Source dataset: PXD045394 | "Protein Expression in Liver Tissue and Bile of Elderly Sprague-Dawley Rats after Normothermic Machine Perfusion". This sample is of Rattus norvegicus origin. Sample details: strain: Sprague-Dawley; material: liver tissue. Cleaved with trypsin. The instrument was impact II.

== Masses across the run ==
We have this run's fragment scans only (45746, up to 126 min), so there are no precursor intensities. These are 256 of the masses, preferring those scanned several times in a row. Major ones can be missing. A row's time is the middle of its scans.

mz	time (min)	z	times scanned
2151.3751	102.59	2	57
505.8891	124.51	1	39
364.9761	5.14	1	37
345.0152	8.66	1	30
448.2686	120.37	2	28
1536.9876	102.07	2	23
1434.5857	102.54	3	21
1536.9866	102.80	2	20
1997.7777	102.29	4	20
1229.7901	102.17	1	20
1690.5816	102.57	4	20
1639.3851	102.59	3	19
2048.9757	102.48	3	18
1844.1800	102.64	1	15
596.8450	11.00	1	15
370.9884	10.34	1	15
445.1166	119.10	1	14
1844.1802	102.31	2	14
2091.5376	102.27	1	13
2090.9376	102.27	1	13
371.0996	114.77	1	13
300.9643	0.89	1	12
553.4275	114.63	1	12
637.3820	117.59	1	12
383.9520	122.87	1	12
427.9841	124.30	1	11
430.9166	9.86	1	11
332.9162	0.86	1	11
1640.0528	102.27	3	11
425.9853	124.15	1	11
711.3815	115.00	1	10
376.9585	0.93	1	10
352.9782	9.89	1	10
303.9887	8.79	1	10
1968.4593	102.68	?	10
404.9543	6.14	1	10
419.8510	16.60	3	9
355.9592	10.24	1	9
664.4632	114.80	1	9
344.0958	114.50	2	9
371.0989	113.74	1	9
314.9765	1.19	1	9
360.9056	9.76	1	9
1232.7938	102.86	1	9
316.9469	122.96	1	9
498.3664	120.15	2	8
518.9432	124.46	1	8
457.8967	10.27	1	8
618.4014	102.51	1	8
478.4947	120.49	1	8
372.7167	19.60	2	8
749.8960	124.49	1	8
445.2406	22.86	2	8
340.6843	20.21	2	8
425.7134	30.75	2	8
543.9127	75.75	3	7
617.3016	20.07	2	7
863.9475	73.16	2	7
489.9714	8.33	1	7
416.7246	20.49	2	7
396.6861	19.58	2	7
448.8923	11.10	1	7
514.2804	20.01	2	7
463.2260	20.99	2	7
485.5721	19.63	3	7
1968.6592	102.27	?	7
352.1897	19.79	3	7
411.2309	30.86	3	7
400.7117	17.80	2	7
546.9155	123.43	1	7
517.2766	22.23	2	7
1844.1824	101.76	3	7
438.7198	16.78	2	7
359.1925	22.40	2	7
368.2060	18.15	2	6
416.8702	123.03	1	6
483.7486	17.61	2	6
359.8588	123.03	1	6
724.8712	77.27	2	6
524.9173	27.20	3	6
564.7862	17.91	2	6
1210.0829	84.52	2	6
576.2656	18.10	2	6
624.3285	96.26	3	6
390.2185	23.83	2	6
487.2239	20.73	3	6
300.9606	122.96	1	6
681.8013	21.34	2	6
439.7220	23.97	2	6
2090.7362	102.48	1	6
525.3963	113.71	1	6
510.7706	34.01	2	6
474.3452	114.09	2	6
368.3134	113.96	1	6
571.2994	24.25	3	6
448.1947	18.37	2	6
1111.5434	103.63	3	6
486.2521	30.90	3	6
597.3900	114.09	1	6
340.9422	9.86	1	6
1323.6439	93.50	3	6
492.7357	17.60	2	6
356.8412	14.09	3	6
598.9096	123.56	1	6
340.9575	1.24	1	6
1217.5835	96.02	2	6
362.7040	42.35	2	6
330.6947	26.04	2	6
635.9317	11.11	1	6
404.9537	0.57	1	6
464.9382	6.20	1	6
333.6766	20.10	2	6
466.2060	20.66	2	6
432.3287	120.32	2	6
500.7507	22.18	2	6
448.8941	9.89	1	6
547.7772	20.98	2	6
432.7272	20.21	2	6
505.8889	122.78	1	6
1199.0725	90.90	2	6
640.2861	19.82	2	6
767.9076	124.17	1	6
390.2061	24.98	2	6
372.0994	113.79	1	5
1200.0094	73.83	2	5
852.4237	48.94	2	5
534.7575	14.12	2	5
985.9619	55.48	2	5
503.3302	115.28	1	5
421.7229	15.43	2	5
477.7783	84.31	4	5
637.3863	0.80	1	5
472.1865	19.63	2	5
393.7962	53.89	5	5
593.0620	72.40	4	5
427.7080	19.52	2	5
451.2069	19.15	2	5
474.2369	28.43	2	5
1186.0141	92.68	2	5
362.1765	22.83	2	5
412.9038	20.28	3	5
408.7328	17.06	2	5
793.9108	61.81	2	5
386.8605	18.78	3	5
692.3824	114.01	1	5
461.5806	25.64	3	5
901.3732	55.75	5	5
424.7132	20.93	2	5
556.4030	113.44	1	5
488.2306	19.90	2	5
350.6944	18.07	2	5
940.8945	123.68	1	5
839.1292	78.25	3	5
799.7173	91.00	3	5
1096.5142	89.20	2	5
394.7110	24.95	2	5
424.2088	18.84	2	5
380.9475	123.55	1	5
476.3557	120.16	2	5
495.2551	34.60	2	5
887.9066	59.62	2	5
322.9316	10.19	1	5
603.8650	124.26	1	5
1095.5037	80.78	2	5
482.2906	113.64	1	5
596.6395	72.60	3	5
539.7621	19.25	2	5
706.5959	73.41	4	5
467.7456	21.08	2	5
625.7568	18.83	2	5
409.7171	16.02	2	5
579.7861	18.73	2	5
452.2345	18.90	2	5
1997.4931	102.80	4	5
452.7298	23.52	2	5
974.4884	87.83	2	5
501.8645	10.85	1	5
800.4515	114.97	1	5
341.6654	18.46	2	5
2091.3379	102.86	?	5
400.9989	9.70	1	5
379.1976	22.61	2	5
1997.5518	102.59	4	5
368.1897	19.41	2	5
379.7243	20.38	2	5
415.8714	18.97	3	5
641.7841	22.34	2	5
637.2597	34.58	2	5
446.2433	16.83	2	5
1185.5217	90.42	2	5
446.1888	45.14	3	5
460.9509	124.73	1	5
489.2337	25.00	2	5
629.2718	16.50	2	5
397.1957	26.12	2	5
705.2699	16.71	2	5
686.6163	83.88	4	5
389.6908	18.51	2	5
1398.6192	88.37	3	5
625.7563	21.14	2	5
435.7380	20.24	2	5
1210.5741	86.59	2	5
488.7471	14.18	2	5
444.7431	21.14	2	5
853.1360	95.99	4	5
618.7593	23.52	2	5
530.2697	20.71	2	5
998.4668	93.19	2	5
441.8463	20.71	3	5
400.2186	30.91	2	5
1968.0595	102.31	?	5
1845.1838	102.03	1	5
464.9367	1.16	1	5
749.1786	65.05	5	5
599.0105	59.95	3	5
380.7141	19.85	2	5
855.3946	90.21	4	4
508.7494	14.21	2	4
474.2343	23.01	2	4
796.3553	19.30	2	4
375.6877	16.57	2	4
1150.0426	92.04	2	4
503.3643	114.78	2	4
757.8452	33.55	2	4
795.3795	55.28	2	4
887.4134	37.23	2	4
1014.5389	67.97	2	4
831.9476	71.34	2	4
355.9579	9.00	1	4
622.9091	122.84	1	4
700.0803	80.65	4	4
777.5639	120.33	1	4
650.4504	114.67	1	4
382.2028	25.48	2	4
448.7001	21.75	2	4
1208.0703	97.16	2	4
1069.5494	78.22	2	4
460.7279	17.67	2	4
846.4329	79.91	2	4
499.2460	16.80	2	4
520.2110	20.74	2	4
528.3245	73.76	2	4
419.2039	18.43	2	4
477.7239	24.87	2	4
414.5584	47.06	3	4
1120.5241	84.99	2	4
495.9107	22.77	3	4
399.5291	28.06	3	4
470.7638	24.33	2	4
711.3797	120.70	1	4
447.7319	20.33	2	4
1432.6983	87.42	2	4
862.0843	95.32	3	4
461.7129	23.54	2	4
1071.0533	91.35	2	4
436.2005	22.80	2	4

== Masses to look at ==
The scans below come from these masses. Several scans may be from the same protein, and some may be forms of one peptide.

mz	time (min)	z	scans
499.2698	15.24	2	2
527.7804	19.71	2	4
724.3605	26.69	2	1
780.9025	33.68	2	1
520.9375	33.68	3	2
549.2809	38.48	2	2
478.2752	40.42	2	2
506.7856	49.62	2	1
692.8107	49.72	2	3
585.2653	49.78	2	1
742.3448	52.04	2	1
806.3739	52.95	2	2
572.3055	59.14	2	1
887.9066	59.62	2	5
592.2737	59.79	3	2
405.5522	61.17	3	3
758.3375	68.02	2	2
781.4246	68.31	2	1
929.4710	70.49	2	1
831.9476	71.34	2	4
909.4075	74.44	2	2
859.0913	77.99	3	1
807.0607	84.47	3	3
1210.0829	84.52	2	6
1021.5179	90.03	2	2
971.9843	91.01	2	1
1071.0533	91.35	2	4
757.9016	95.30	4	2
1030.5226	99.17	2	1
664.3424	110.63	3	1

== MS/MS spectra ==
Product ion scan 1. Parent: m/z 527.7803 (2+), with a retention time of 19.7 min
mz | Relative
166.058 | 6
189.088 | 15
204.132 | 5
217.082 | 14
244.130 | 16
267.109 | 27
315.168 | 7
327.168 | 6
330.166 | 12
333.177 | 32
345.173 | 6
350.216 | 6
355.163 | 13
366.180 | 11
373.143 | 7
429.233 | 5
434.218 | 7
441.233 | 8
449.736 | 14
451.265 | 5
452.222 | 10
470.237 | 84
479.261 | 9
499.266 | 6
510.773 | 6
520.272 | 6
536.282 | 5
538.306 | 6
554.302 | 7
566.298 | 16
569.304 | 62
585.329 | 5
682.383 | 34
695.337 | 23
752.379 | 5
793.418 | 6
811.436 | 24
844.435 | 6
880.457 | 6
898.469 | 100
Ion assignments:
mz,ion
204.132,y2
333.177,y3
470.237,y4
569.304,y5
682.383,y6
811.436,y7
898.469,y8
449.736,y8++
499.266,y9++
244.130,b3
585.329,b6
315.168,y3-H2O
452.222,y4-H2O
793.418,y7-H2O
880.457,y8-H2O
355.163,b4-H2O
189.088,int(SE-CO)
217.082,int(SE)
267.109,int(HE)
330.166,int(SEI)
350.216,int(IVH)
366.180,int(VHE)
429.233,int(VSEI)
479.261,int(EIVH)
Matches:
- GVSEIVHEGK [0.99]
From: Fatty acid-binding protein, liver (Fabp1, P02692)

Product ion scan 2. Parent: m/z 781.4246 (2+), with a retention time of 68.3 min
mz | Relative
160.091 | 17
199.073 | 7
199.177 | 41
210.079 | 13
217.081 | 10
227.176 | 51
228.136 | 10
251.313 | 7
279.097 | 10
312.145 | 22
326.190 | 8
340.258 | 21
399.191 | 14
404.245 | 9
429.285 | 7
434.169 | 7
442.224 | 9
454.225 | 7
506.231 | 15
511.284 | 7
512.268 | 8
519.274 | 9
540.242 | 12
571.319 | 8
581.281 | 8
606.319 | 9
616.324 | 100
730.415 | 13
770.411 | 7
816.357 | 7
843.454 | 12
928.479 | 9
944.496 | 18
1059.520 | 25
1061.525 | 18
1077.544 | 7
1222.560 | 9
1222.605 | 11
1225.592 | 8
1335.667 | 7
Ion assignments:
mz,ion
404.245,y4
519.274,y5
616.324,y6
843.454,y8
944.496,y9
1059.520,y10
1222.605,y11
1335.667,y12
227.176,b2
340.258,b3
199.177,a2
217.081,int(DT)
279.097,int(YD)
Matches:
- IILYDTNLPDVSAK [0.99]
From: Ketohexokinase (Khk, Q02974)

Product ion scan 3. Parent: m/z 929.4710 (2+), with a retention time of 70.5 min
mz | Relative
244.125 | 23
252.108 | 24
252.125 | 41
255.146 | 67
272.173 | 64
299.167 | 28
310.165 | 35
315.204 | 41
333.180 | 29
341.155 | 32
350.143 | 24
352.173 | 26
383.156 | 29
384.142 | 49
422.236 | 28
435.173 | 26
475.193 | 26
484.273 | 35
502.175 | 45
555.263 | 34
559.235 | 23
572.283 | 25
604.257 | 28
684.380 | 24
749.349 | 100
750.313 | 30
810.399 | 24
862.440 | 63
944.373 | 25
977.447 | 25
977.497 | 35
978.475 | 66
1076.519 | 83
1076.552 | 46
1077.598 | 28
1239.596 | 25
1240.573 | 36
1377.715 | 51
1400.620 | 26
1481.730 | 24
Ion assignments: no assignments
Matches: none found

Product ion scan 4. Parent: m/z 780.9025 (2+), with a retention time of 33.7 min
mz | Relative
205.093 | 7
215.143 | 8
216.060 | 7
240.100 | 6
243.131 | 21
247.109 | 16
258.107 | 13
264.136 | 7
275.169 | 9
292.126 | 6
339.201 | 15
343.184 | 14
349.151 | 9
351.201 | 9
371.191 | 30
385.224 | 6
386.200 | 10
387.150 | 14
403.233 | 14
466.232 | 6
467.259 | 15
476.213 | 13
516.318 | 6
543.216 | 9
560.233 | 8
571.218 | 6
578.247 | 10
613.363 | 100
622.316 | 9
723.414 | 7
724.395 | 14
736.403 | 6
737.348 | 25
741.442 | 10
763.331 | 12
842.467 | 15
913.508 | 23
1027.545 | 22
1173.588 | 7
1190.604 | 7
Ion assignments:
mz,ion
275.169,y2
403.233,y3
516.318,y4
613.363,y5
842.467,y7
913.508,y8
1027.545,y9
1190.604,y10
243.131,b2
371.191,b3
386.200,y3-NH3
724.395,y6-NH3
1173.588,y10-NH3
215.143,a2
258.107,int(EQ)
292.126,int(QY)
339.201,int(QPL)
349.151,int(YNA)
467.259,int(QPLQ)
Matches:
- IEQYNATQPLQQK [0.99]
From: Ketohexokinase (Khk, Q02974)

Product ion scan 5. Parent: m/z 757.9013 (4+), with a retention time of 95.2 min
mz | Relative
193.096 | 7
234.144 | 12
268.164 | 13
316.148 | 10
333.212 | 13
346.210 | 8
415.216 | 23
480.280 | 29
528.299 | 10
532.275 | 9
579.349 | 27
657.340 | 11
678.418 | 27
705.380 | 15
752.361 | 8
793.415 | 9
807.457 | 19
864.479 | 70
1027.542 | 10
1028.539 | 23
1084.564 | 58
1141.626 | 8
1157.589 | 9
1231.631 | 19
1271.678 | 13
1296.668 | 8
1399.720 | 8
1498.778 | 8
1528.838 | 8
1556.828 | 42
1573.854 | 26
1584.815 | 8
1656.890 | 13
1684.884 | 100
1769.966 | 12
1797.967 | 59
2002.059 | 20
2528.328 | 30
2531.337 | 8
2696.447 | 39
Ion assignments:
mz,ion
234.144,y2
333.212,y3
480.280,y4
579.349,y5
678.418,y6
807.457,y7
864.479,y8
1027.542,y9
1084.564,y10
1231.631,y11
415.216,b4
528.299,b5
657.340,b6
1296.668,b11
705.380,b12++
1556.828,b13
1684.884,b14
1797.967,b15
2002.059,b17
268.164,b3-H2O
1528.838,a13
1656.890,a14
1769.966,a15
316.148,int(SVE)
346.210,int(VVF)
Matches:
- VSVEIEKPREELFQLFGYGEVVFVSK [0.99]
From: Ketohexokinase (Khk, Q02974)

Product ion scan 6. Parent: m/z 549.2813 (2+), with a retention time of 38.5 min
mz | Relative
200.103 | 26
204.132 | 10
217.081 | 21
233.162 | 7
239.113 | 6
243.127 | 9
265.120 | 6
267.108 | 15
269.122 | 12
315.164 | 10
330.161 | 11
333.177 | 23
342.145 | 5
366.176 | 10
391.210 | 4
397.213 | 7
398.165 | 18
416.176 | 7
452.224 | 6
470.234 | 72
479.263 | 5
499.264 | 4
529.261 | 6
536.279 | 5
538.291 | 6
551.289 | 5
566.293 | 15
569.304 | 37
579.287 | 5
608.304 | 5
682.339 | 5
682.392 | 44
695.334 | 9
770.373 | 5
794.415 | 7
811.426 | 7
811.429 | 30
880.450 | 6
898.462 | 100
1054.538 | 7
Against scan 1, this peptide measures about 43.00 Da heavier. The peaks in common include that scan's y2, y3, y4, y5, y6, y7, y8 and y9++.
Ion assignments:
mz,ion
204.132,y2
333.177,y3
470.234,y4
569.304,y5
682.392,y6
811.429,y7
898.462,y8
499.264,y9++
200.103,b2
416.176,b4
529.261,b5
315.164,y3-H2O
452.224,y4-H2O
551.289,y5-H2O
397.213,y7-H2O++
880.450,y8-H2O
269.122,b3-H2O
398.165,b4-H2O
217.081,int(SE)
239.113,int(HE-CO)
267.108,int(HE)
366.176,int(VHE)
479.263,int(EIVH)
Matches:
- [Carbamyl]-GVSEIVHEGK [0.85]
From: Fatty acid-binding protein, liver (Fabp1, P02692)

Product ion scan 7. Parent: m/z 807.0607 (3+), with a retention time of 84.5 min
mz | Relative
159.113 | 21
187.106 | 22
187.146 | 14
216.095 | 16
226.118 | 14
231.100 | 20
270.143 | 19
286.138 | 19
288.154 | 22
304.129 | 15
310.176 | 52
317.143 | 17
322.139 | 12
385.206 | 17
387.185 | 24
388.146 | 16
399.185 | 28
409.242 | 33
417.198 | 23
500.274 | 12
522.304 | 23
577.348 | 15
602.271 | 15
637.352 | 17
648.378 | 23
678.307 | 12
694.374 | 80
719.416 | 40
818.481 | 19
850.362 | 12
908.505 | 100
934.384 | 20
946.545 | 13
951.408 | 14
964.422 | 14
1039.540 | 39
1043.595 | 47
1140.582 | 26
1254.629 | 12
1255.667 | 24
Ion assignments:
mz,ion
310.176,y2
409.242,y3
637.352,y5
694.374,y6
908.505,y8
1039.540,y9
1140.582,y10
1254.629,y11
187.106,b2
288.154,b3
417.198,b4
678.307,b6
850.362,b8
951.408,b9
270.143,b3-H2O
399.185,b4-H2O
934.384,b9-NH3
159.113,a2
216.095,int(TN)
286.138,int(LGD)
317.143,int(TNT)
385.206,int(GDIV)
387.185,int(GDTI)
388.146,int(NGDT)
Matches:
- SVTEFNGDTITNTMTLGDIVYK [0.99]
From: Fatty acid-binding protein, liver (Fabp1, P02692)

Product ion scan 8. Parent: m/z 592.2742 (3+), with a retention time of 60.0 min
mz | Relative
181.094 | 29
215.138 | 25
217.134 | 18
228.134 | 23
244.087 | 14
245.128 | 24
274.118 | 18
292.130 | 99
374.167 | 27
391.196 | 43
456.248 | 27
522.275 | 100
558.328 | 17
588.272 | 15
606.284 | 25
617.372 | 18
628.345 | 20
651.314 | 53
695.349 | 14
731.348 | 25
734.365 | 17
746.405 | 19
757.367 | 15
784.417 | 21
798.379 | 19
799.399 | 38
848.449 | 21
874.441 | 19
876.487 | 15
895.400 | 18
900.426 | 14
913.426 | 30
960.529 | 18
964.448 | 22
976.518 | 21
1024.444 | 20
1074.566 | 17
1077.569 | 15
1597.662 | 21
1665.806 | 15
Ion assignments:
mz,ion
522.275,y4
651.314,y5
798.379,y6
292.130,b2
391.196,b3
606.284,b5
895.400,y7-NH3
1024.444,y8-NH3
274.118,b2-H2O
374.167,b3-NH3
588.272,b5-H2O
217.134,int(PF-CO)
228.134,int(QV)
245.128,int(PF)
Matches:
- YQVQSQENFEPFMK [0.90]
From: Fatty acid-binding protein, liver (Fabp1, P02692)

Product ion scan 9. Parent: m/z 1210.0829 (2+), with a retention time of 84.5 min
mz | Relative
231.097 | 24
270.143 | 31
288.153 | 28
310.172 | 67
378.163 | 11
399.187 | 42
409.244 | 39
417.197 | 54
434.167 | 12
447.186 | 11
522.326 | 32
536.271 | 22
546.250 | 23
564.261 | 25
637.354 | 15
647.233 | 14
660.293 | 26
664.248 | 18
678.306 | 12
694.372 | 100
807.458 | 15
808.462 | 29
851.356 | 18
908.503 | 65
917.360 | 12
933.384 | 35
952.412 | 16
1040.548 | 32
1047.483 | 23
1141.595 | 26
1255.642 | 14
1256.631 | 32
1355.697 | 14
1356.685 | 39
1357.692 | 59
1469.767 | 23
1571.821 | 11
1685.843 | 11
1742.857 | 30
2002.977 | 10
The same neutral mass as scan 7, in a different charge state and at about the same time. Recurring here: scan 7's b3, b4, b6, y2, y3, y5, y6 and y8.
Ion assignments:
mz,ion
310.172,y2
409.244,y3
522.326,y4
637.354,y5
694.372,y6
807.458,y7
908.503,y8
1355.697,y12
2002.977,y18
288.153,b3
417.197,b4
564.261,b5
678.306,b6
270.143,b3-H2O
399.187,b4-H2O
546.250,b5-H2O
660.293,b6-H2O
933.384,b9-H2O
536.271,a5
231.097,int(TE)
378.163,int(TEF)
434.167,int(FNGD)
Matches:
- SVTEFNGDTITNTMTLGDIVYK [0.99]
From: Fatty acid-binding protein, liver (Fabp1, P02692)

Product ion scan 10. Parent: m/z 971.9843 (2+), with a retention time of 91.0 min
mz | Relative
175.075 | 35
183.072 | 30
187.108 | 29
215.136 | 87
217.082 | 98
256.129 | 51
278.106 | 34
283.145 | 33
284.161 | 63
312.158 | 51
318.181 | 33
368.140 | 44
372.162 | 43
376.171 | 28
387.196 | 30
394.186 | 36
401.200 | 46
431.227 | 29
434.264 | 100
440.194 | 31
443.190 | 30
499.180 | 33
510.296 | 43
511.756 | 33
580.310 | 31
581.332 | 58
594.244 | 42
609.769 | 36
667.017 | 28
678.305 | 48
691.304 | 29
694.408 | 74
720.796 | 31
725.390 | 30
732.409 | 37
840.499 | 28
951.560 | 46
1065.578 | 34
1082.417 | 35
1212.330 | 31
Ion assignments:
mz,ion
434.264,y4
581.332,y5
694.408,y6
951.560,y9
1065.578,y10
217.082,b2
312.158,b3-H2O
Matches:
- DTLGAGDTFNASVIFSLSK [0.90]
From: Ketohexokinase (Khk, Q02974)

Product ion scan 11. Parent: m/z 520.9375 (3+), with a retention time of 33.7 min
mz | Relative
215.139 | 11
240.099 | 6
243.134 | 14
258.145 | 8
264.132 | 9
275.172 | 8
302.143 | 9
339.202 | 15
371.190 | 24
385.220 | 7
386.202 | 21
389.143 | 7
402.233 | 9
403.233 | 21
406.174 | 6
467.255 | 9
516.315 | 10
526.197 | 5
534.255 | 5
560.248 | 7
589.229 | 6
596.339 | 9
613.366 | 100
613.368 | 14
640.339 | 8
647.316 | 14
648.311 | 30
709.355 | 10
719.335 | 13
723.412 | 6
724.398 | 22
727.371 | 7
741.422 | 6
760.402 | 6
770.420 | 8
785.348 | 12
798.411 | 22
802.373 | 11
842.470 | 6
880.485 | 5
Same neutral mass as scan 4, in a different charge state and at about the same time. Shared peaks include scan 4's b2, b3, y2, y3, y4, y5 and y7.
Ion assignments:
mz,ion
275.172,y2
403.233,y3
516.315,y4
613.368,y5
741.422,y6
842.470,y7
243.134,b2
371.190,b3
534.255,b4
719.335,b6
258.145,y2-NH3
385.220,y3-H2O
386.202,y3-NH3
596.339,y5-NH3
724.398,y6-NH3
802.373,b7-H2O
215.139,a2
339.202,int(QPL)
406.174,int(QYN)
Matches:
- IEQYNATQPLQQK [0.99]
From: Ketohexokinase (Khk, Q02974)

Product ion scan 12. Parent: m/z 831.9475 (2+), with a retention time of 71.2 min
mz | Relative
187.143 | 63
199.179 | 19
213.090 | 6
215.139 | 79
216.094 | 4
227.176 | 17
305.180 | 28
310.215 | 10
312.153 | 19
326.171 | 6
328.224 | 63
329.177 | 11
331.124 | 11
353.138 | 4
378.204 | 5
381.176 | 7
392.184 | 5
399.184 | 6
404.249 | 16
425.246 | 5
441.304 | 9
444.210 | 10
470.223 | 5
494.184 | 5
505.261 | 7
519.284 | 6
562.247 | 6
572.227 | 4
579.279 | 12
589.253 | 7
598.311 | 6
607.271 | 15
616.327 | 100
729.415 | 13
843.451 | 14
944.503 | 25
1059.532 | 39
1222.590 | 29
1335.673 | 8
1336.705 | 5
Against scan 2, this peptide measures about 101.05 Da heavier. Shared peaks include that scan's y4, y5, y6, y8, y9, y10, y11 and y12. Shifted by that mass: scan 2's b2 to 328.224 (b3 here), b3 to 441.304 (b4 here).
Ion assignments:
mz,ion
305.180,y3
404.249,y4
519.284,y5
616.327,y6
729.415,y7
843.451,y8
944.503,y9
1059.532,y10
1222.590,y11
1335.673,y12
215.139,b2
328.224,b3
441.304,b4
598.311,y6-H2O
310.215,b3-H2O
187.143,a2
199.179,int(II-CO)
227.176,int(II)
312.153,int(PDV)
326.171,int(LPD)
331.124,int(DTN)
399.184,int(PDVS)
444.210,int(DTNL)
470.223,int(PDVSA)
494.184,int(YDTN)
505.261,int(ILYD)
Matches:
- TIILYDTNLPDVSAK [0.99]
From: Ketohexokinase (Khk, Q02974)

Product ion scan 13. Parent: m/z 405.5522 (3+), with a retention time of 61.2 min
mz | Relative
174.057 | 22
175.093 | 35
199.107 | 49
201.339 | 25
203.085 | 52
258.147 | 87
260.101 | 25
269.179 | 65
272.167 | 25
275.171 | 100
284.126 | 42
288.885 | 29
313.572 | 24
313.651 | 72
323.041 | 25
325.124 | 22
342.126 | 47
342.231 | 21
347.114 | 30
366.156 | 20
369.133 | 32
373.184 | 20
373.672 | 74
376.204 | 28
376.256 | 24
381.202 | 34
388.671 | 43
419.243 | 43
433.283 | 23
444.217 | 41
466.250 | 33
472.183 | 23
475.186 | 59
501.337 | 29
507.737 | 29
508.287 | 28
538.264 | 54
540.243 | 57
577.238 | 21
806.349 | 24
Ion assignments:
mz,ion
275.171,y2
501.337,y4
203.085,b2
373.184,b4
258.147,y2-NH3
175.093,a2
Matches:
- AMGLPEDLIQK [0.90]
From: Fatty acid-binding protein, liver (Fabp1, P02692)

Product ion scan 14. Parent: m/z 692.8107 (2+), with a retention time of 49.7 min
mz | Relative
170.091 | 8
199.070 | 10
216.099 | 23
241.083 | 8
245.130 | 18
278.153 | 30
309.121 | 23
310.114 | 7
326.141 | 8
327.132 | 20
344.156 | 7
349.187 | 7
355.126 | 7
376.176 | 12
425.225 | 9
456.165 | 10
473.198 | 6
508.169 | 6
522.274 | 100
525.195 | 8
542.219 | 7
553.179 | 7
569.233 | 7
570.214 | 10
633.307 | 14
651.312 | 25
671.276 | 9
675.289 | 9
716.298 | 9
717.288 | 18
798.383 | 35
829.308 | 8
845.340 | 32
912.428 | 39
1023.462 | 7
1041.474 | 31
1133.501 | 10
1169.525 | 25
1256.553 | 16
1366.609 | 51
Compared with scan 8, the neutral mass is about 390.19 Da lighter. Shared peaks include scan 8's y4, y5 and y6.
Ion assignments:
mz,ion
278.153,y2
425.225,y3
522.274,y4
651.312,y5
798.383,y6
912.428,y7
1041.474,y8
1169.525,y9
1256.553,y10
216.099,b2
344.156,b3
473.198,b4
633.307,y5-H2O
1023.462,y8-H2O
199.070,b2-NH3
326.141,b3-H2O
327.132,b3-NH3
456.165,b4-NH3
569.233,b5-H2O
570.214,b5-NH3
716.298,b6-H2O
717.288,b6-NH3
845.340,b7-H2O
245.130,int(PF)
Matches:
- QSQENFEPFMK [0.99]
From: Fatty acid-binding protein, liver (Fabp1, P02692)

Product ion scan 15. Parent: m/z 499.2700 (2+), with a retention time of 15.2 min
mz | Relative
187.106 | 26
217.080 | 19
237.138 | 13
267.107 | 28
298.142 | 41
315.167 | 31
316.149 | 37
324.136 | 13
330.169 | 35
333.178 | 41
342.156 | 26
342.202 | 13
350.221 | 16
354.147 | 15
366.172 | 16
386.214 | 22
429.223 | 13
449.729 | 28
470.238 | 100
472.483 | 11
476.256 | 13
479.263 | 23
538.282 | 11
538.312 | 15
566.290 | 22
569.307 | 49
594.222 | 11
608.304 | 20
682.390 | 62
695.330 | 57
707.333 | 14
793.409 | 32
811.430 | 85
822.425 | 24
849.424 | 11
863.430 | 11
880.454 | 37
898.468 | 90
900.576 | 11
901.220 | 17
Against scan 1, this peptide measures about 57.02 Da lighter. Shared peaks include that scan's y3, y4, y5, y6, y7, y8 and y8++. Moved by the same mass: that scan's b3 to 187.106 (b2 here).
Ion assignments:
mz,ion
333.178,y3
470.238,y4
569.307,y5
682.390,y6
811.430,y7
898.468,y8
449.729,y8++
187.106,b2
316.149,b3
315.167,y3-H2O
793.409,y7-H2O
880.454,y8-H2O
298.142,b3-H2O
217.080,int(SE)
267.107,int(HE)
330.169,int(SEI)
342.202,int(EIV)
350.221,int(IVH)
479.263,int(EIVH)
Matches:
- VSEIVHEGK [0.99]
From: Fatty acid-binding protein, liver (Fabp1, P02692)

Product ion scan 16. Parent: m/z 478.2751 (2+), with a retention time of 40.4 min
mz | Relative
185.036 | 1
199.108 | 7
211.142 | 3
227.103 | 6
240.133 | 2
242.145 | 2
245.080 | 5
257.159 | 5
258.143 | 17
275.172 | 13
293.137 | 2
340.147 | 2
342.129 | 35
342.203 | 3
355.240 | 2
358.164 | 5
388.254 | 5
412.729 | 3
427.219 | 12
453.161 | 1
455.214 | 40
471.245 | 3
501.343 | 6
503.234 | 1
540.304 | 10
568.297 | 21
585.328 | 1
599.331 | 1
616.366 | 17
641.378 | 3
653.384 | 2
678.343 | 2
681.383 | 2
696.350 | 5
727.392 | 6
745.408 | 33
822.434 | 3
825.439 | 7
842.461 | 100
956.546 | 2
Ion assignments:
mz,ion
275.172,y2
388.254,y3
501.343,y4
616.366,y5
745.408,y6
842.461,y7
211.142,b2
455.214,b4
568.297,b5
681.383,b6
257.159,y2-H2O
258.143,y2-NH3
727.392,y6-H2O
825.439,y7-NH3
412.729,y7-H2O++
427.219,a4
540.304,a5
653.384,a6
199.108,int(PE-CO)
227.103,int(PE)
342.129,int(PED)
342.203,int(DLI)
471.245,int(EDLI)
Matches:
- LPEDLIQK [0.99]
From: Fatty acid-binding protein, liver (Fabp1, P02692)

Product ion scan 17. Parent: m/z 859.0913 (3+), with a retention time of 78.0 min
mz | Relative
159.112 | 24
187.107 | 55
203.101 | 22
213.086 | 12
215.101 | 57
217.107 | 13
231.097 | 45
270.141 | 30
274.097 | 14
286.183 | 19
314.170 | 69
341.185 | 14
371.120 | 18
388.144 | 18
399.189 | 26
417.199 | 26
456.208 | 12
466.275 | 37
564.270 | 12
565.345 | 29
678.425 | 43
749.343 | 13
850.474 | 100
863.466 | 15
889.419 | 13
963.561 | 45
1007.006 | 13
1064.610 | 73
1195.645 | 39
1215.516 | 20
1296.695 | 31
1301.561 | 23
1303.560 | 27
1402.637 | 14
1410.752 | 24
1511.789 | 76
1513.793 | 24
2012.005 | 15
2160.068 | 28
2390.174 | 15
Against scan 7, the neutral mass is about 156.09 Da heavier. Recurring here: that scan's b2 and b4. Shifted by that mass: scan 7's y2 to 466.275 (y3 here), y3 to 565.345 (y4 here), y6 to 850.474 (y7 here), y8 to 1064.610 (y9 here), y9 to 1195.645 (y10 here).
Ion assignments:
mz,ion
466.275,y3
565.345,y4
678.425,y5
850.474,y7
963.561,y8
1064.610,y9
1195.645,y10
1296.695,y11
1410.752,y12
1511.789,y13
863.466,y15++
2012.005,y18
187.107,b2
417.199,b4
564.270,b5
286.183,y2-NH3
270.141,b3-H2O
399.189,b4-H2O
159.112,a2
203.101,int(TE-CO)
213.086,int(TE-H2O)
231.097,int(TE)
388.144,int(NGDT)
Matches:
- SVTEFNGDTITNTMTLGDIVYKR [0.99]
From: Fatty acid-binding protein, liver (Fabp1, P02692)

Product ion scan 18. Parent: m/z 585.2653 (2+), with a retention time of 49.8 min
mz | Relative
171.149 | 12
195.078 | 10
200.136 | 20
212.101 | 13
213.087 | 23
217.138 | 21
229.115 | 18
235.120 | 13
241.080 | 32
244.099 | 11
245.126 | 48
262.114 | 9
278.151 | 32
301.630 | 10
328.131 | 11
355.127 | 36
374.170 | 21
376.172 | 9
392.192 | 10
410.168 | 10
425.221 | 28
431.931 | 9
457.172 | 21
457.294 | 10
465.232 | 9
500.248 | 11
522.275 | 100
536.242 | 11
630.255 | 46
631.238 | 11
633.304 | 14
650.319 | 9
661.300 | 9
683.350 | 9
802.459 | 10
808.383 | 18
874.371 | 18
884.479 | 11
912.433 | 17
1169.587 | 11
Compared with scan 14, the neutral mass is about 215.09 Da lighter. Shared peaks include scan 14's y2, y3, y4 and y7.
Ion assignments:
mz,ion
278.151,y2
425.221,y3
522.275,y4
912.433,y7
633.304,y5-H2O
241.080,b2-NH3
355.127,b3-NH3
630.255,b5-H2O
631.238,b5-NH3
874.371,b7-H2O
245.126,int(PF)
374.170,int(FEP)
376.172,int(PFM)
Matches:
- QENFEPFMK [0.99]
From: Fatty acid-binding protein, liver (Fabp1, P02692)

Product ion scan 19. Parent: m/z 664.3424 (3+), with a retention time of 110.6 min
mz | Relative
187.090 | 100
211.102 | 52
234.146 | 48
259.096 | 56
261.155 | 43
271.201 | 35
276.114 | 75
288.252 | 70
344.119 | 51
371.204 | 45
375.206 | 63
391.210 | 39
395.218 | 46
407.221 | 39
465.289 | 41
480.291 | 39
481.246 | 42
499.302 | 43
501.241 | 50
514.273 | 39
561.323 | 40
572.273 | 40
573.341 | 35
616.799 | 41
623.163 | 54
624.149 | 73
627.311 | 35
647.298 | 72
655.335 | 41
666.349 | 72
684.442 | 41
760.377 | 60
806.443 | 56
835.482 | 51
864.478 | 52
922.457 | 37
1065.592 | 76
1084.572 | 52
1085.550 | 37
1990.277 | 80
Relative to scan 5, the neutral mass is about 1037.57 Da lighter. The peaks in common include that scan's y2, y4, y8 and y10. Shifted by that mass: scan 5's b11 to 259.096 (b2 here), b14 to 647.298 (b5 here).
Ion assignments:
mz,ion
234.146,y2
480.291,y4
864.478,y8
514.273,y9++
1084.572,y10
259.096,b2
647.298,b5
760.377,b6
501.241,b4-H2O
481.246,int(LFGY)
Matches:
- EELFQLFGYGEVVFVSK [0.95]
From: Ketohexokinase (Khk, Q02974)

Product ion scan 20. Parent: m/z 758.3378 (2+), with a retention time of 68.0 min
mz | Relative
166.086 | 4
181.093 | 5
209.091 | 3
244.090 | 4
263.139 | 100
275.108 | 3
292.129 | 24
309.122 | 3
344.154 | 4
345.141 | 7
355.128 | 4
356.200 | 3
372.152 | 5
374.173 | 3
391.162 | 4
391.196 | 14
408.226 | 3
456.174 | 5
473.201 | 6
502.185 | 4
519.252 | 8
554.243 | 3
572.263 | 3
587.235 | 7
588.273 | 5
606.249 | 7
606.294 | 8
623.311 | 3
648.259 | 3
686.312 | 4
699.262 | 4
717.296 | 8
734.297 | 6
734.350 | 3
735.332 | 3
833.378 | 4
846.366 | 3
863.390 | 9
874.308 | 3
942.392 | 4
Against scan 8, the neutral mass is about 259.14 Da lighter. Recurring here: that scan's b2, b3 and b5. Shifted by that mass: scan 8's y4 to 263.139 (y2 here).
Ion assignments:
mz,ion
166.086,y1
263.139,y2
292.129,b2
391.196,b3
519.252,b4
606.294,b5
734.350,b6
863.390,b7
275.108,b2-NH3
374.173,b3-NH3
588.273,b5-H2O
846.366,b7-NH3
344.154,int(QSQ)
345.141,int(SQE)
372.152,int(QEN)
391.162,int(ENF)
473.201,int(QSQE)
Matches:
- YQVQSQENFEPF [0.99]
From: Fatty acid-binding protein, liver (Fabp1, P02692)

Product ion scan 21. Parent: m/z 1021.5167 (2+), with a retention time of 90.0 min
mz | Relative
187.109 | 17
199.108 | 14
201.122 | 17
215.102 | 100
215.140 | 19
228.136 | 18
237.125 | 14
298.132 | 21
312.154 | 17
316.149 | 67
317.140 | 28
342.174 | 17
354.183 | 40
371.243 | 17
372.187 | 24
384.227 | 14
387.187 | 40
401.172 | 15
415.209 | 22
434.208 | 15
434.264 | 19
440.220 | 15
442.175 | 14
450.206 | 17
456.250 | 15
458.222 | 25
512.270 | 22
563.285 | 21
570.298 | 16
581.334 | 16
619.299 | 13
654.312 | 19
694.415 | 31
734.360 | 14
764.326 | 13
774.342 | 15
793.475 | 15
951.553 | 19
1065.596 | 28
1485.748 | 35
Compared with scan 10, this peptide measures about 99.06 Da heavier. The peaks in common include scan 10's y4, y5, y6, y9 and y10. Shifted by that mass: scan 10's b2 to 316.149 (b3 here).
Ion assignments:
mz,ion
434.264,y4
581.334,y5
694.415,y6
793.475,y7
951.553,y9
1065.596,y10
1485.748,y14
215.102,b2
316.149,b3
187.109,a2
372.187,int(NASV)
387.187,int(DTLG)
Matches:
- VDTLGAGDTFNASVIFSLSK [0.90]
From: Ketohexokinase (Khk, Q02974)

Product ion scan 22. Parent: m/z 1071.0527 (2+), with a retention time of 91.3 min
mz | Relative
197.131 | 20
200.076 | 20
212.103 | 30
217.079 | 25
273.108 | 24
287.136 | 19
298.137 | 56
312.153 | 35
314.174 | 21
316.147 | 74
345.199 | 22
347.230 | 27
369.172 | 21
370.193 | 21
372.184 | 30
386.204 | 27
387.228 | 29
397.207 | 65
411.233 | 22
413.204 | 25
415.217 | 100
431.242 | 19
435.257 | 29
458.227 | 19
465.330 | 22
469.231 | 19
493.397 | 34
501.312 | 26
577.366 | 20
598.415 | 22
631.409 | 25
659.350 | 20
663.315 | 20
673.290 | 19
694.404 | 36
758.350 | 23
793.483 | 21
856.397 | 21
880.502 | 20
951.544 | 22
Against scan 21, the neutral mass is about 99.07 Da heavier. The peaks in common include that scan's y6, y7 and y9. Moved by the same mass: that scan's b2 to 314.174 (b3 here), b3 to 415.217 (b4 here).
Ion assignments:
mz,ion
347.230,y3
694.404,y6
793.483,y7
880.502,y8
951.544,y9
314.174,b3
415.217,b4
397.207,b4-H2O
298.137,int(VDT-H2O)
316.147,int(VDT)
372.184,int(NASV)
Matches:
- VVDTLGAGDTFNASVIFSLSK [0.90]
From: Ketohexokinase (Khk, Q02974)

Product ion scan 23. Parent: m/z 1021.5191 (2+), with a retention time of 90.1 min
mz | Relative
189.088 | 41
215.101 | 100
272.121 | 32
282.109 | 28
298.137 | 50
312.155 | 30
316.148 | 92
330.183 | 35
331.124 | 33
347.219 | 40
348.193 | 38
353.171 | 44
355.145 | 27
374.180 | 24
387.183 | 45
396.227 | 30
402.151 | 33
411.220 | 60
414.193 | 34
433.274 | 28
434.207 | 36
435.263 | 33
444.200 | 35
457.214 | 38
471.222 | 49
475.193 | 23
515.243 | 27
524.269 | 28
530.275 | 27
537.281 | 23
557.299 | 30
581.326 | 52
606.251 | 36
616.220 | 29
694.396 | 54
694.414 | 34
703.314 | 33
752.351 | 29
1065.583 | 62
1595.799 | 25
The same precursor as scan 21 and at about the same time. Recurring here: scan 21's b2, b3, y5, y6 and y10.
Ion assignments:
mz,ion
581.326,y5
694.414,y6
1065.583,y10
215.101,b2
316.148,b3
557.299,b6
1595.799,y16-H2O
298.137,b3-H2O
411.220,b4-H2O
387.183,int(DTLG)
Matches:
- VDTLGAGDTFNASVIFSLSK [0.90]
From: Ketohexokinase (Khk, Q02974)

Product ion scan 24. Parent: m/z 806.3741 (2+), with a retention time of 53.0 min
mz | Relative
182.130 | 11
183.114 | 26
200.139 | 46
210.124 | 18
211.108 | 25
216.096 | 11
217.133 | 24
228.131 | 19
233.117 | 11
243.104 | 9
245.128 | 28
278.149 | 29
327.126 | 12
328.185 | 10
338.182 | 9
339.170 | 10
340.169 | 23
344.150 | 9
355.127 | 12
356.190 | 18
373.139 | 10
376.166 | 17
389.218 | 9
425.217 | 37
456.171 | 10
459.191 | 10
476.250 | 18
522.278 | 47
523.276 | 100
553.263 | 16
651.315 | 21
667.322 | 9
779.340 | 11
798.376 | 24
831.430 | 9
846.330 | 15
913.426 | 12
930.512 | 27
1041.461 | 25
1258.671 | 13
Relative to scan 8, this peptide measures about 163.07 Da lighter. Shared peaks include scan 8's y4, y5 and y6. Moved by the same mass: that scan's b3 to 228.131 (b2 here).
Ion assignments:
mz,ion
278.149,y2
425.217,y3
522.278,y4
651.315,y5
798.376,y6
1041.461,y8
228.131,b2
356.190,b3
210.124,b2-H2O
211.108,b2-NH3
338.182,b3-H2O
339.170,b3-NH3
553.263,b5-H2O
200.139,a2
216.096,int(QS)
217.133,int(PF-CO)
245.128,int(PF)
344.150,int(QSQ)
376.166,int(PFM)
Matches:
- QVQSQENFEPFMK [0.99]
From: Fatty acid-binding protein, liver (Fabp1, P02692)

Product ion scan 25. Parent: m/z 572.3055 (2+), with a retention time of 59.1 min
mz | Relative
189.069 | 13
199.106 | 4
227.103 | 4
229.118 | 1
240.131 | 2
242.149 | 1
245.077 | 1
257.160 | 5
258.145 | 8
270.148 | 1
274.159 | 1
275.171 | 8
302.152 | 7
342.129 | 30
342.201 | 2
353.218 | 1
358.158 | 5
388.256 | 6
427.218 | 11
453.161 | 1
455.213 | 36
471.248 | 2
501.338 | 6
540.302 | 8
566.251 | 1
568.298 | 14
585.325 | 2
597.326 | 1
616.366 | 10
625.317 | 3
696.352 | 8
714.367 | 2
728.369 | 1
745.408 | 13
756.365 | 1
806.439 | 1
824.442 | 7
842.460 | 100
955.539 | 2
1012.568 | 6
Relative to scan 13, this peptide measures about 71.04 Da lighter. Shared peaks include scan 13's y2 and y4. Shifted by that mass: that scan's b4 to 302.152 (b3 here).
Ion assignments:
mz,ion
275.171,y2
388.256,y3
501.338,y4
616.366,y5
745.408,y6
842.460,y7
955.539,y8
1012.568,y9
189.069,b2
302.152,b3
756.365,b7
257.160,y2-H2O
258.145,y2-NH3
824.442,y7-H2O
274.159,a3
199.106,int(PE-CO)
227.103,int(PE)
229.118,int(DL)
242.149,int(IQ)
245.077,int(ED)
342.129,int(PED)
342.201,int(DLI)
358.158,int(EDL)
455.213,int(LPED)
471.248,int(EDLI)
568.298,int(PEDLI)
696.352,int(PEDLIQ)
Matches:
- MGLPEDLIQK [0.99]
From: Fatty acid-binding protein, liver (Fabp1, P02692)

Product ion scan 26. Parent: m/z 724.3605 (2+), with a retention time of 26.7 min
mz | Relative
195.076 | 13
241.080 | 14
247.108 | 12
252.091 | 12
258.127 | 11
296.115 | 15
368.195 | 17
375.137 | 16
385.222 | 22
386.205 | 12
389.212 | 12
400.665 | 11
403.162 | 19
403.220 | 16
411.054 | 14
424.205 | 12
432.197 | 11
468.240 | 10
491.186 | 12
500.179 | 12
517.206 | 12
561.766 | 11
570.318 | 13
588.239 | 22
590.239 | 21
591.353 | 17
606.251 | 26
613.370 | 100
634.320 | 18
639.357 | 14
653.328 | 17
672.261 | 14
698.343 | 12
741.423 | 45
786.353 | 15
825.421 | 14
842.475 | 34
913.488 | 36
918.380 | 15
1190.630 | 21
Relative to scan 4, this peptide measures about 113.08 Da lighter. Shared peaks include that scan's y5, y7 and y10.
Ion assignments:
mz,ion
613.370,y5
741.423,y6
842.475,y7
1190.630,y10
606.251,b5
385.222,y3-H2O
386.205,y3-NH3
241.080,b2-NH3
403.162,b3-H2O
517.206,b4-H2O
588.239,b5-H2O
Matches:
- EQYNATQPLQQK [0.85]
From: Ketohexokinase (Khk, Q02974)

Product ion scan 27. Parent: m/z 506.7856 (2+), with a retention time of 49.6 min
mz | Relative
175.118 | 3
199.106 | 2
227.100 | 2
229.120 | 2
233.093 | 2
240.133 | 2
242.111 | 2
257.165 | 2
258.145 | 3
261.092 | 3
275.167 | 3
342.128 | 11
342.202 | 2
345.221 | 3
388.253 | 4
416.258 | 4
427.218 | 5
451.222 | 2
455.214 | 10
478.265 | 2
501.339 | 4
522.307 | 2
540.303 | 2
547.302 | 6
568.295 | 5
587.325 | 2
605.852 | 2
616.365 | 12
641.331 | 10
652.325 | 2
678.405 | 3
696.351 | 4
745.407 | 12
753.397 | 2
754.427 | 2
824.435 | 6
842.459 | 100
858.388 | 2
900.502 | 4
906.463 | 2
Against scan 16, this peptide measures about 57.02 Da heavier. The peaks in common include scan 16's y2, y3, y4, y5, y6 and y7.
Ion assignments:
mz,ion
275.167,y2
388.253,y3
501.339,y4
616.365,y5
745.407,y6
842.459,y7
258.145,y2-NH3
199.106,int(PE-CO)
227.100,int(PE)
229.120,int(DL)
342.128,int(PED)
342.202,int(DLI)
455.214,int(LPED)
568.295,int(PEDLI)
696.351,int(PEDLIQ)
Matches:
- GLPEDLIQK [0.99]
From: Fatty acid-binding protein, liver (Fabp1, P02692)

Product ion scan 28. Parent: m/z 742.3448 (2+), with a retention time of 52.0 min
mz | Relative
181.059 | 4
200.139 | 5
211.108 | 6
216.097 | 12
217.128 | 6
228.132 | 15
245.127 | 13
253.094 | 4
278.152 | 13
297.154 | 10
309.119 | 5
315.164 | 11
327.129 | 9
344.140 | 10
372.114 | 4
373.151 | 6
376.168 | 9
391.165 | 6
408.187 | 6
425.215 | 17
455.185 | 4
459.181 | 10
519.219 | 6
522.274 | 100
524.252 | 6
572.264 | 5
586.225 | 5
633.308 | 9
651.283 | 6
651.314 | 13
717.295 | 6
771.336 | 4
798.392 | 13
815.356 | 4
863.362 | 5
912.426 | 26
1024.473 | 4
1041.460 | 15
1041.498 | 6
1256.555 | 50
Relative to scan 14, the neutral mass is about 99.07 Da heavier. Recurring here: that scan's y2, y3, y4, y5, y6, y7, y8 and y10. Shifted by that mass: that scan's b2 to 315.164 (b3 here), b4 to 572.264 (b5 here).
Ion assignments:
mz,ion
278.152,y2
425.215,y3
522.274,y4
651.314,y5
798.392,y6
912.426,y7
1041.460,y8
1256.555,y10
228.132,b2
315.164,b3
572.264,b5
408.187,y3-NH3
633.308,y5-H2O
211.108,b2-NH3
297.154,b3-H2O
815.356,b7-H2O
200.139,a2
216.097,int(QS)
245.127,int(PF)
376.168,int(PFM)
459.181,int(SQEN)
519.219,int(QENF)
Matches:
- VQSQENFEPFMK [0.99]
From: Fatty acid-binding protein, liver (Fabp1, P02692)

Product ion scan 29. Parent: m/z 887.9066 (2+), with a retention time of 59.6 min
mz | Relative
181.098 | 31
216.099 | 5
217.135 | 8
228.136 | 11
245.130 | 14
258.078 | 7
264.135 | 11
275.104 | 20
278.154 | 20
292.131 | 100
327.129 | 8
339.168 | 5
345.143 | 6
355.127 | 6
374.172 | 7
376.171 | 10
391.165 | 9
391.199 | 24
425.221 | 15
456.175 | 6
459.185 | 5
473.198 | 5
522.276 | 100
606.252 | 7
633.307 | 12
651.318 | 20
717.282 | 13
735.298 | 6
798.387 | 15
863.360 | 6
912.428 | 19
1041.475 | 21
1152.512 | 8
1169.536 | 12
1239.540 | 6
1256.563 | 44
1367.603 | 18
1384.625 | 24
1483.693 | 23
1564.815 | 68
The same neutral mass as scan 8, in a different charge state and at about the same time. The peaks in common include that scan's b2, b3, y4, y5 and y6.
Ion assignments:
mz,ion
278.154,y2
425.221,y3
522.276,y4
651.318,y5
798.387,y6
912.428,y7
1041.475,y8
1169.536,y9
1256.563,y10
1384.625,y11
1483.693,y12
292.131,b2
391.199,b3
633.307,y5-H2O
1152.512,y9-NH3
1239.540,y10-NH3
1367.603,y11-NH3
275.104,b2-NH3
374.172,b3-NH3
264.135,a2
216.099,int(QS)
217.135,int(PF-CO)
228.136,int(QV)
245.130,int(PF)
327.129,int(SQE-H2O)
345.143,int(SQE)
376.171,int(PFM)
391.165,int(ENF)
459.185,int(SQEN)
473.198,int(QSQE)
Matches:
- YQVQSQENFEPFMK [0.99]
From: Fatty acid-binding protein, liver (Fabp1, P02692)

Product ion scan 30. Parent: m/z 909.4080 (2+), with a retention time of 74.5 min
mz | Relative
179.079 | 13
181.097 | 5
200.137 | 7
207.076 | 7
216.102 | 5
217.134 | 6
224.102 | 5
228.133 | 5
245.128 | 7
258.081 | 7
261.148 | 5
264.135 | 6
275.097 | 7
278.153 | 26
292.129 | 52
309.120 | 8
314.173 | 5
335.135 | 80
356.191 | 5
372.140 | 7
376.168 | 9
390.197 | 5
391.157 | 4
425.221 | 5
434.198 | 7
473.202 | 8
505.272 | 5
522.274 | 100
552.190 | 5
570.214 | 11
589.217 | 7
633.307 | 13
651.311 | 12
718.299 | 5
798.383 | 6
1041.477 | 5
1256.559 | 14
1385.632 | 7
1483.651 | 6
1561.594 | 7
Compared with scan 8, the neutral mass is about 43.00 Da heavier. Shared peaks include scan 8's y4, y5 and y6. Shifted by that mass: that scan's b2 to 335.135, b3 to 434.198.
Ion assignments:
mz,ion
278.153,y2
425.221,y3
522.274,y4
651.311,y5
798.383,y6
1041.477,y8
1256.559,y10
207.076,b1
335.135,b2
434.198,b3
633.307,y5-H2O
179.079,a1
200.137,int(QV-CO)
217.134,int(PF-CO)
228.133,int(QV)
245.128,int(PF)
356.191,int(QVQ)
376.168,int(PFM)
391.157,int(ENF)
473.202,int(QSQE)
Matches:
- [Carbamyl]-YQVQSQENFEPFMK [0.90]
From: Fatty acid-binding protein, liver (Fabp1, P02692)

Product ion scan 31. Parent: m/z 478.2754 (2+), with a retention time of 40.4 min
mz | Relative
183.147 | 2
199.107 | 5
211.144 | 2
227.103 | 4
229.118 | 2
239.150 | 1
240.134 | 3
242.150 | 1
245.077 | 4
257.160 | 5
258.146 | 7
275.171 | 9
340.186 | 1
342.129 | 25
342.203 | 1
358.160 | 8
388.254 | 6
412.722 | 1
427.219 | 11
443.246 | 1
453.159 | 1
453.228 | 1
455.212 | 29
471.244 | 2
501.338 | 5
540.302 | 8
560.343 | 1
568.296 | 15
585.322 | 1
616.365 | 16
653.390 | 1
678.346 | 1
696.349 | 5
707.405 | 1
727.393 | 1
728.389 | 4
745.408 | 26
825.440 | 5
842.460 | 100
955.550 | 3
Same precursor as scan 16 and at about the same time. Shared peaks include that scan's b4, b5, y2, y3, y4, y5, y6 and y7.
Ion assignments:
mz,ion
275.171,y2
388.254,y3
501.338,y4
616.365,y5
745.408,y6
842.460,y7
211.144,b2
340.186,b3
455.212,b4
568.296,b5
257.160,y2-H2O
258.146,y2-NH3
727.393,y6-H2O
825.440,y7-NH3
183.147,a2
427.219,a4
540.302,a5
199.107,int(PE-CO)
227.103,int(PE)
229.118,int(DL)
242.150,int(IQ)
245.077,int(ED)
342.129,int(PED)
342.203,int(DLI)
358.160,int(EDL)
471.244,int(EDLI)
Matches:
- LPEDLIQK [0.99]
From: Fatty acid-binding protein, liver (Fabp1, P02692)

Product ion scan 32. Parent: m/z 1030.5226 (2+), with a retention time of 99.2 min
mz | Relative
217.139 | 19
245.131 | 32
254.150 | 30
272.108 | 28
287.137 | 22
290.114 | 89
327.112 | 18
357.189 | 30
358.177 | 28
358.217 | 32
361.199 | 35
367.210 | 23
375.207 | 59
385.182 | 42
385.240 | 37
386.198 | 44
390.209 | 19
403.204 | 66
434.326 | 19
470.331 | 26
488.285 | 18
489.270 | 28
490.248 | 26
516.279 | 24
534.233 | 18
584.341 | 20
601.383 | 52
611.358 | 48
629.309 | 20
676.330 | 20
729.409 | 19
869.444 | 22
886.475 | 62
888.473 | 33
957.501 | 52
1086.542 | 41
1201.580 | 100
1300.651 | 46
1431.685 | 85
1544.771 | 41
Ion assignments:
mz,ion
361.199,y2
490.248,y3
676.330,y5
886.475,y7
957.501,y8
1086.542,y9
1201.580,y10
1300.651,y11
1431.685,y12
1544.771,y13
290.114,b3
403.204,b4
516.279,b5
869.444,y7-NH3
272.108,b3-H2O
611.358,b6-H2O
375.207,a4
488.285,a5
245.131,int(LM)
358.217,int(LLM)
385.240,int(GTLL)
Matches:
- MGTLLLMVDEAPLSVEWR [0.99]
From: Geranylgeranyl transferase type-2 subunit alpha (Rabggta, Q08602)

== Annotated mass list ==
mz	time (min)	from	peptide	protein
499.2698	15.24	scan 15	VSEIVHEGK	Fabp1
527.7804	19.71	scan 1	GVSEIVHEGK	Fabp1
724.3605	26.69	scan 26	EQYNATQPLQQK	Khk
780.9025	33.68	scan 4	IEQYNATQPLQQK	Khk
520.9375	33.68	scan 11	IEQYNATQPLQQK	Khk
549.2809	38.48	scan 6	[Carbamyl]-GVSEIVHEGK	Fabp1
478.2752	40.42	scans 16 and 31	LPEDLIQK	Fabp1
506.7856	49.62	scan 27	GLPEDLIQK	Fabp1
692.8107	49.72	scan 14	QSQENFEPFMK	Fabp1
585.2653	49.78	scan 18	QENFEPFMK	Fabp1
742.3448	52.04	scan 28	VQSQENFEPFMK	Fabp1
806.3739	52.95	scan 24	QVQSQENFEPFMK	Fabp1
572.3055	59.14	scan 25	MGLPEDLIQK	Fabp1
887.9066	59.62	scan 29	YQVQSQENFEPFMK	Fabp1
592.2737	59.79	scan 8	YQVQSQENFEPFMK	Fabp1
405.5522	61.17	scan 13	AMGLPEDLIQK	Fabp1
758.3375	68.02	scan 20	YQVQSQENFEPF	Fabp1
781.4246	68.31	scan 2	IILYDTNLPDVSAK	Khk
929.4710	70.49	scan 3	unknown	-
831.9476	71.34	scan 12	TIILYDTNLPDVSAK	Khk
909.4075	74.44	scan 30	[Carbamyl]-YQVQSQENFEPFMK	Fabp1
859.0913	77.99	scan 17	SVTEFNGDTITNTMTLGDIVYKR	Fabp1
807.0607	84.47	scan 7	SVTEFNGDTITNTMTLGDIVYK	Fabp1
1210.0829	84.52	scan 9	SVTEFNGDTITNTMTLGDIVYK	Fabp1
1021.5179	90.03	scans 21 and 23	VDTLGAGDTFNASVIFSLSK	Khk
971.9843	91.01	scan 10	DTLGAGDTFNASVIFSLSK	Khk
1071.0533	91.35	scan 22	VVDTLGAGDTFNASVIFSLSK	Khk
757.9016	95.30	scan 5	VSVEIEKPREELFQLFGYGEVVFVSK	Khk
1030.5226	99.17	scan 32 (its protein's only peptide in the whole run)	MGTLLLMVDEAPLSVEWR	Rabggta (rests on one peptide)
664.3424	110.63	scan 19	EELFQLFGYGEVVFVSK	Khk

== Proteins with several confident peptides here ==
- Scans 1, 6, 7, 8, 9, 13, 14, 15, 16, 17, 18, 20, 24, 25, 27, 28, 29, 30 and 31: 14 peptides of Fatty acid-binding protein, liver (Fabp1, P02692). These scans cover residues 7-31, 37-46 and 100-122 of its 127 residues.
- Scans 2, 4, 5, 10, 11, 12, 19, 21, 22, 23 and 26: 9 peptides of Ketohexokinase (Khk, Q02974). These scans cover residues 109-123, 153-165, 168-193 and 250-270 of its 298 residues.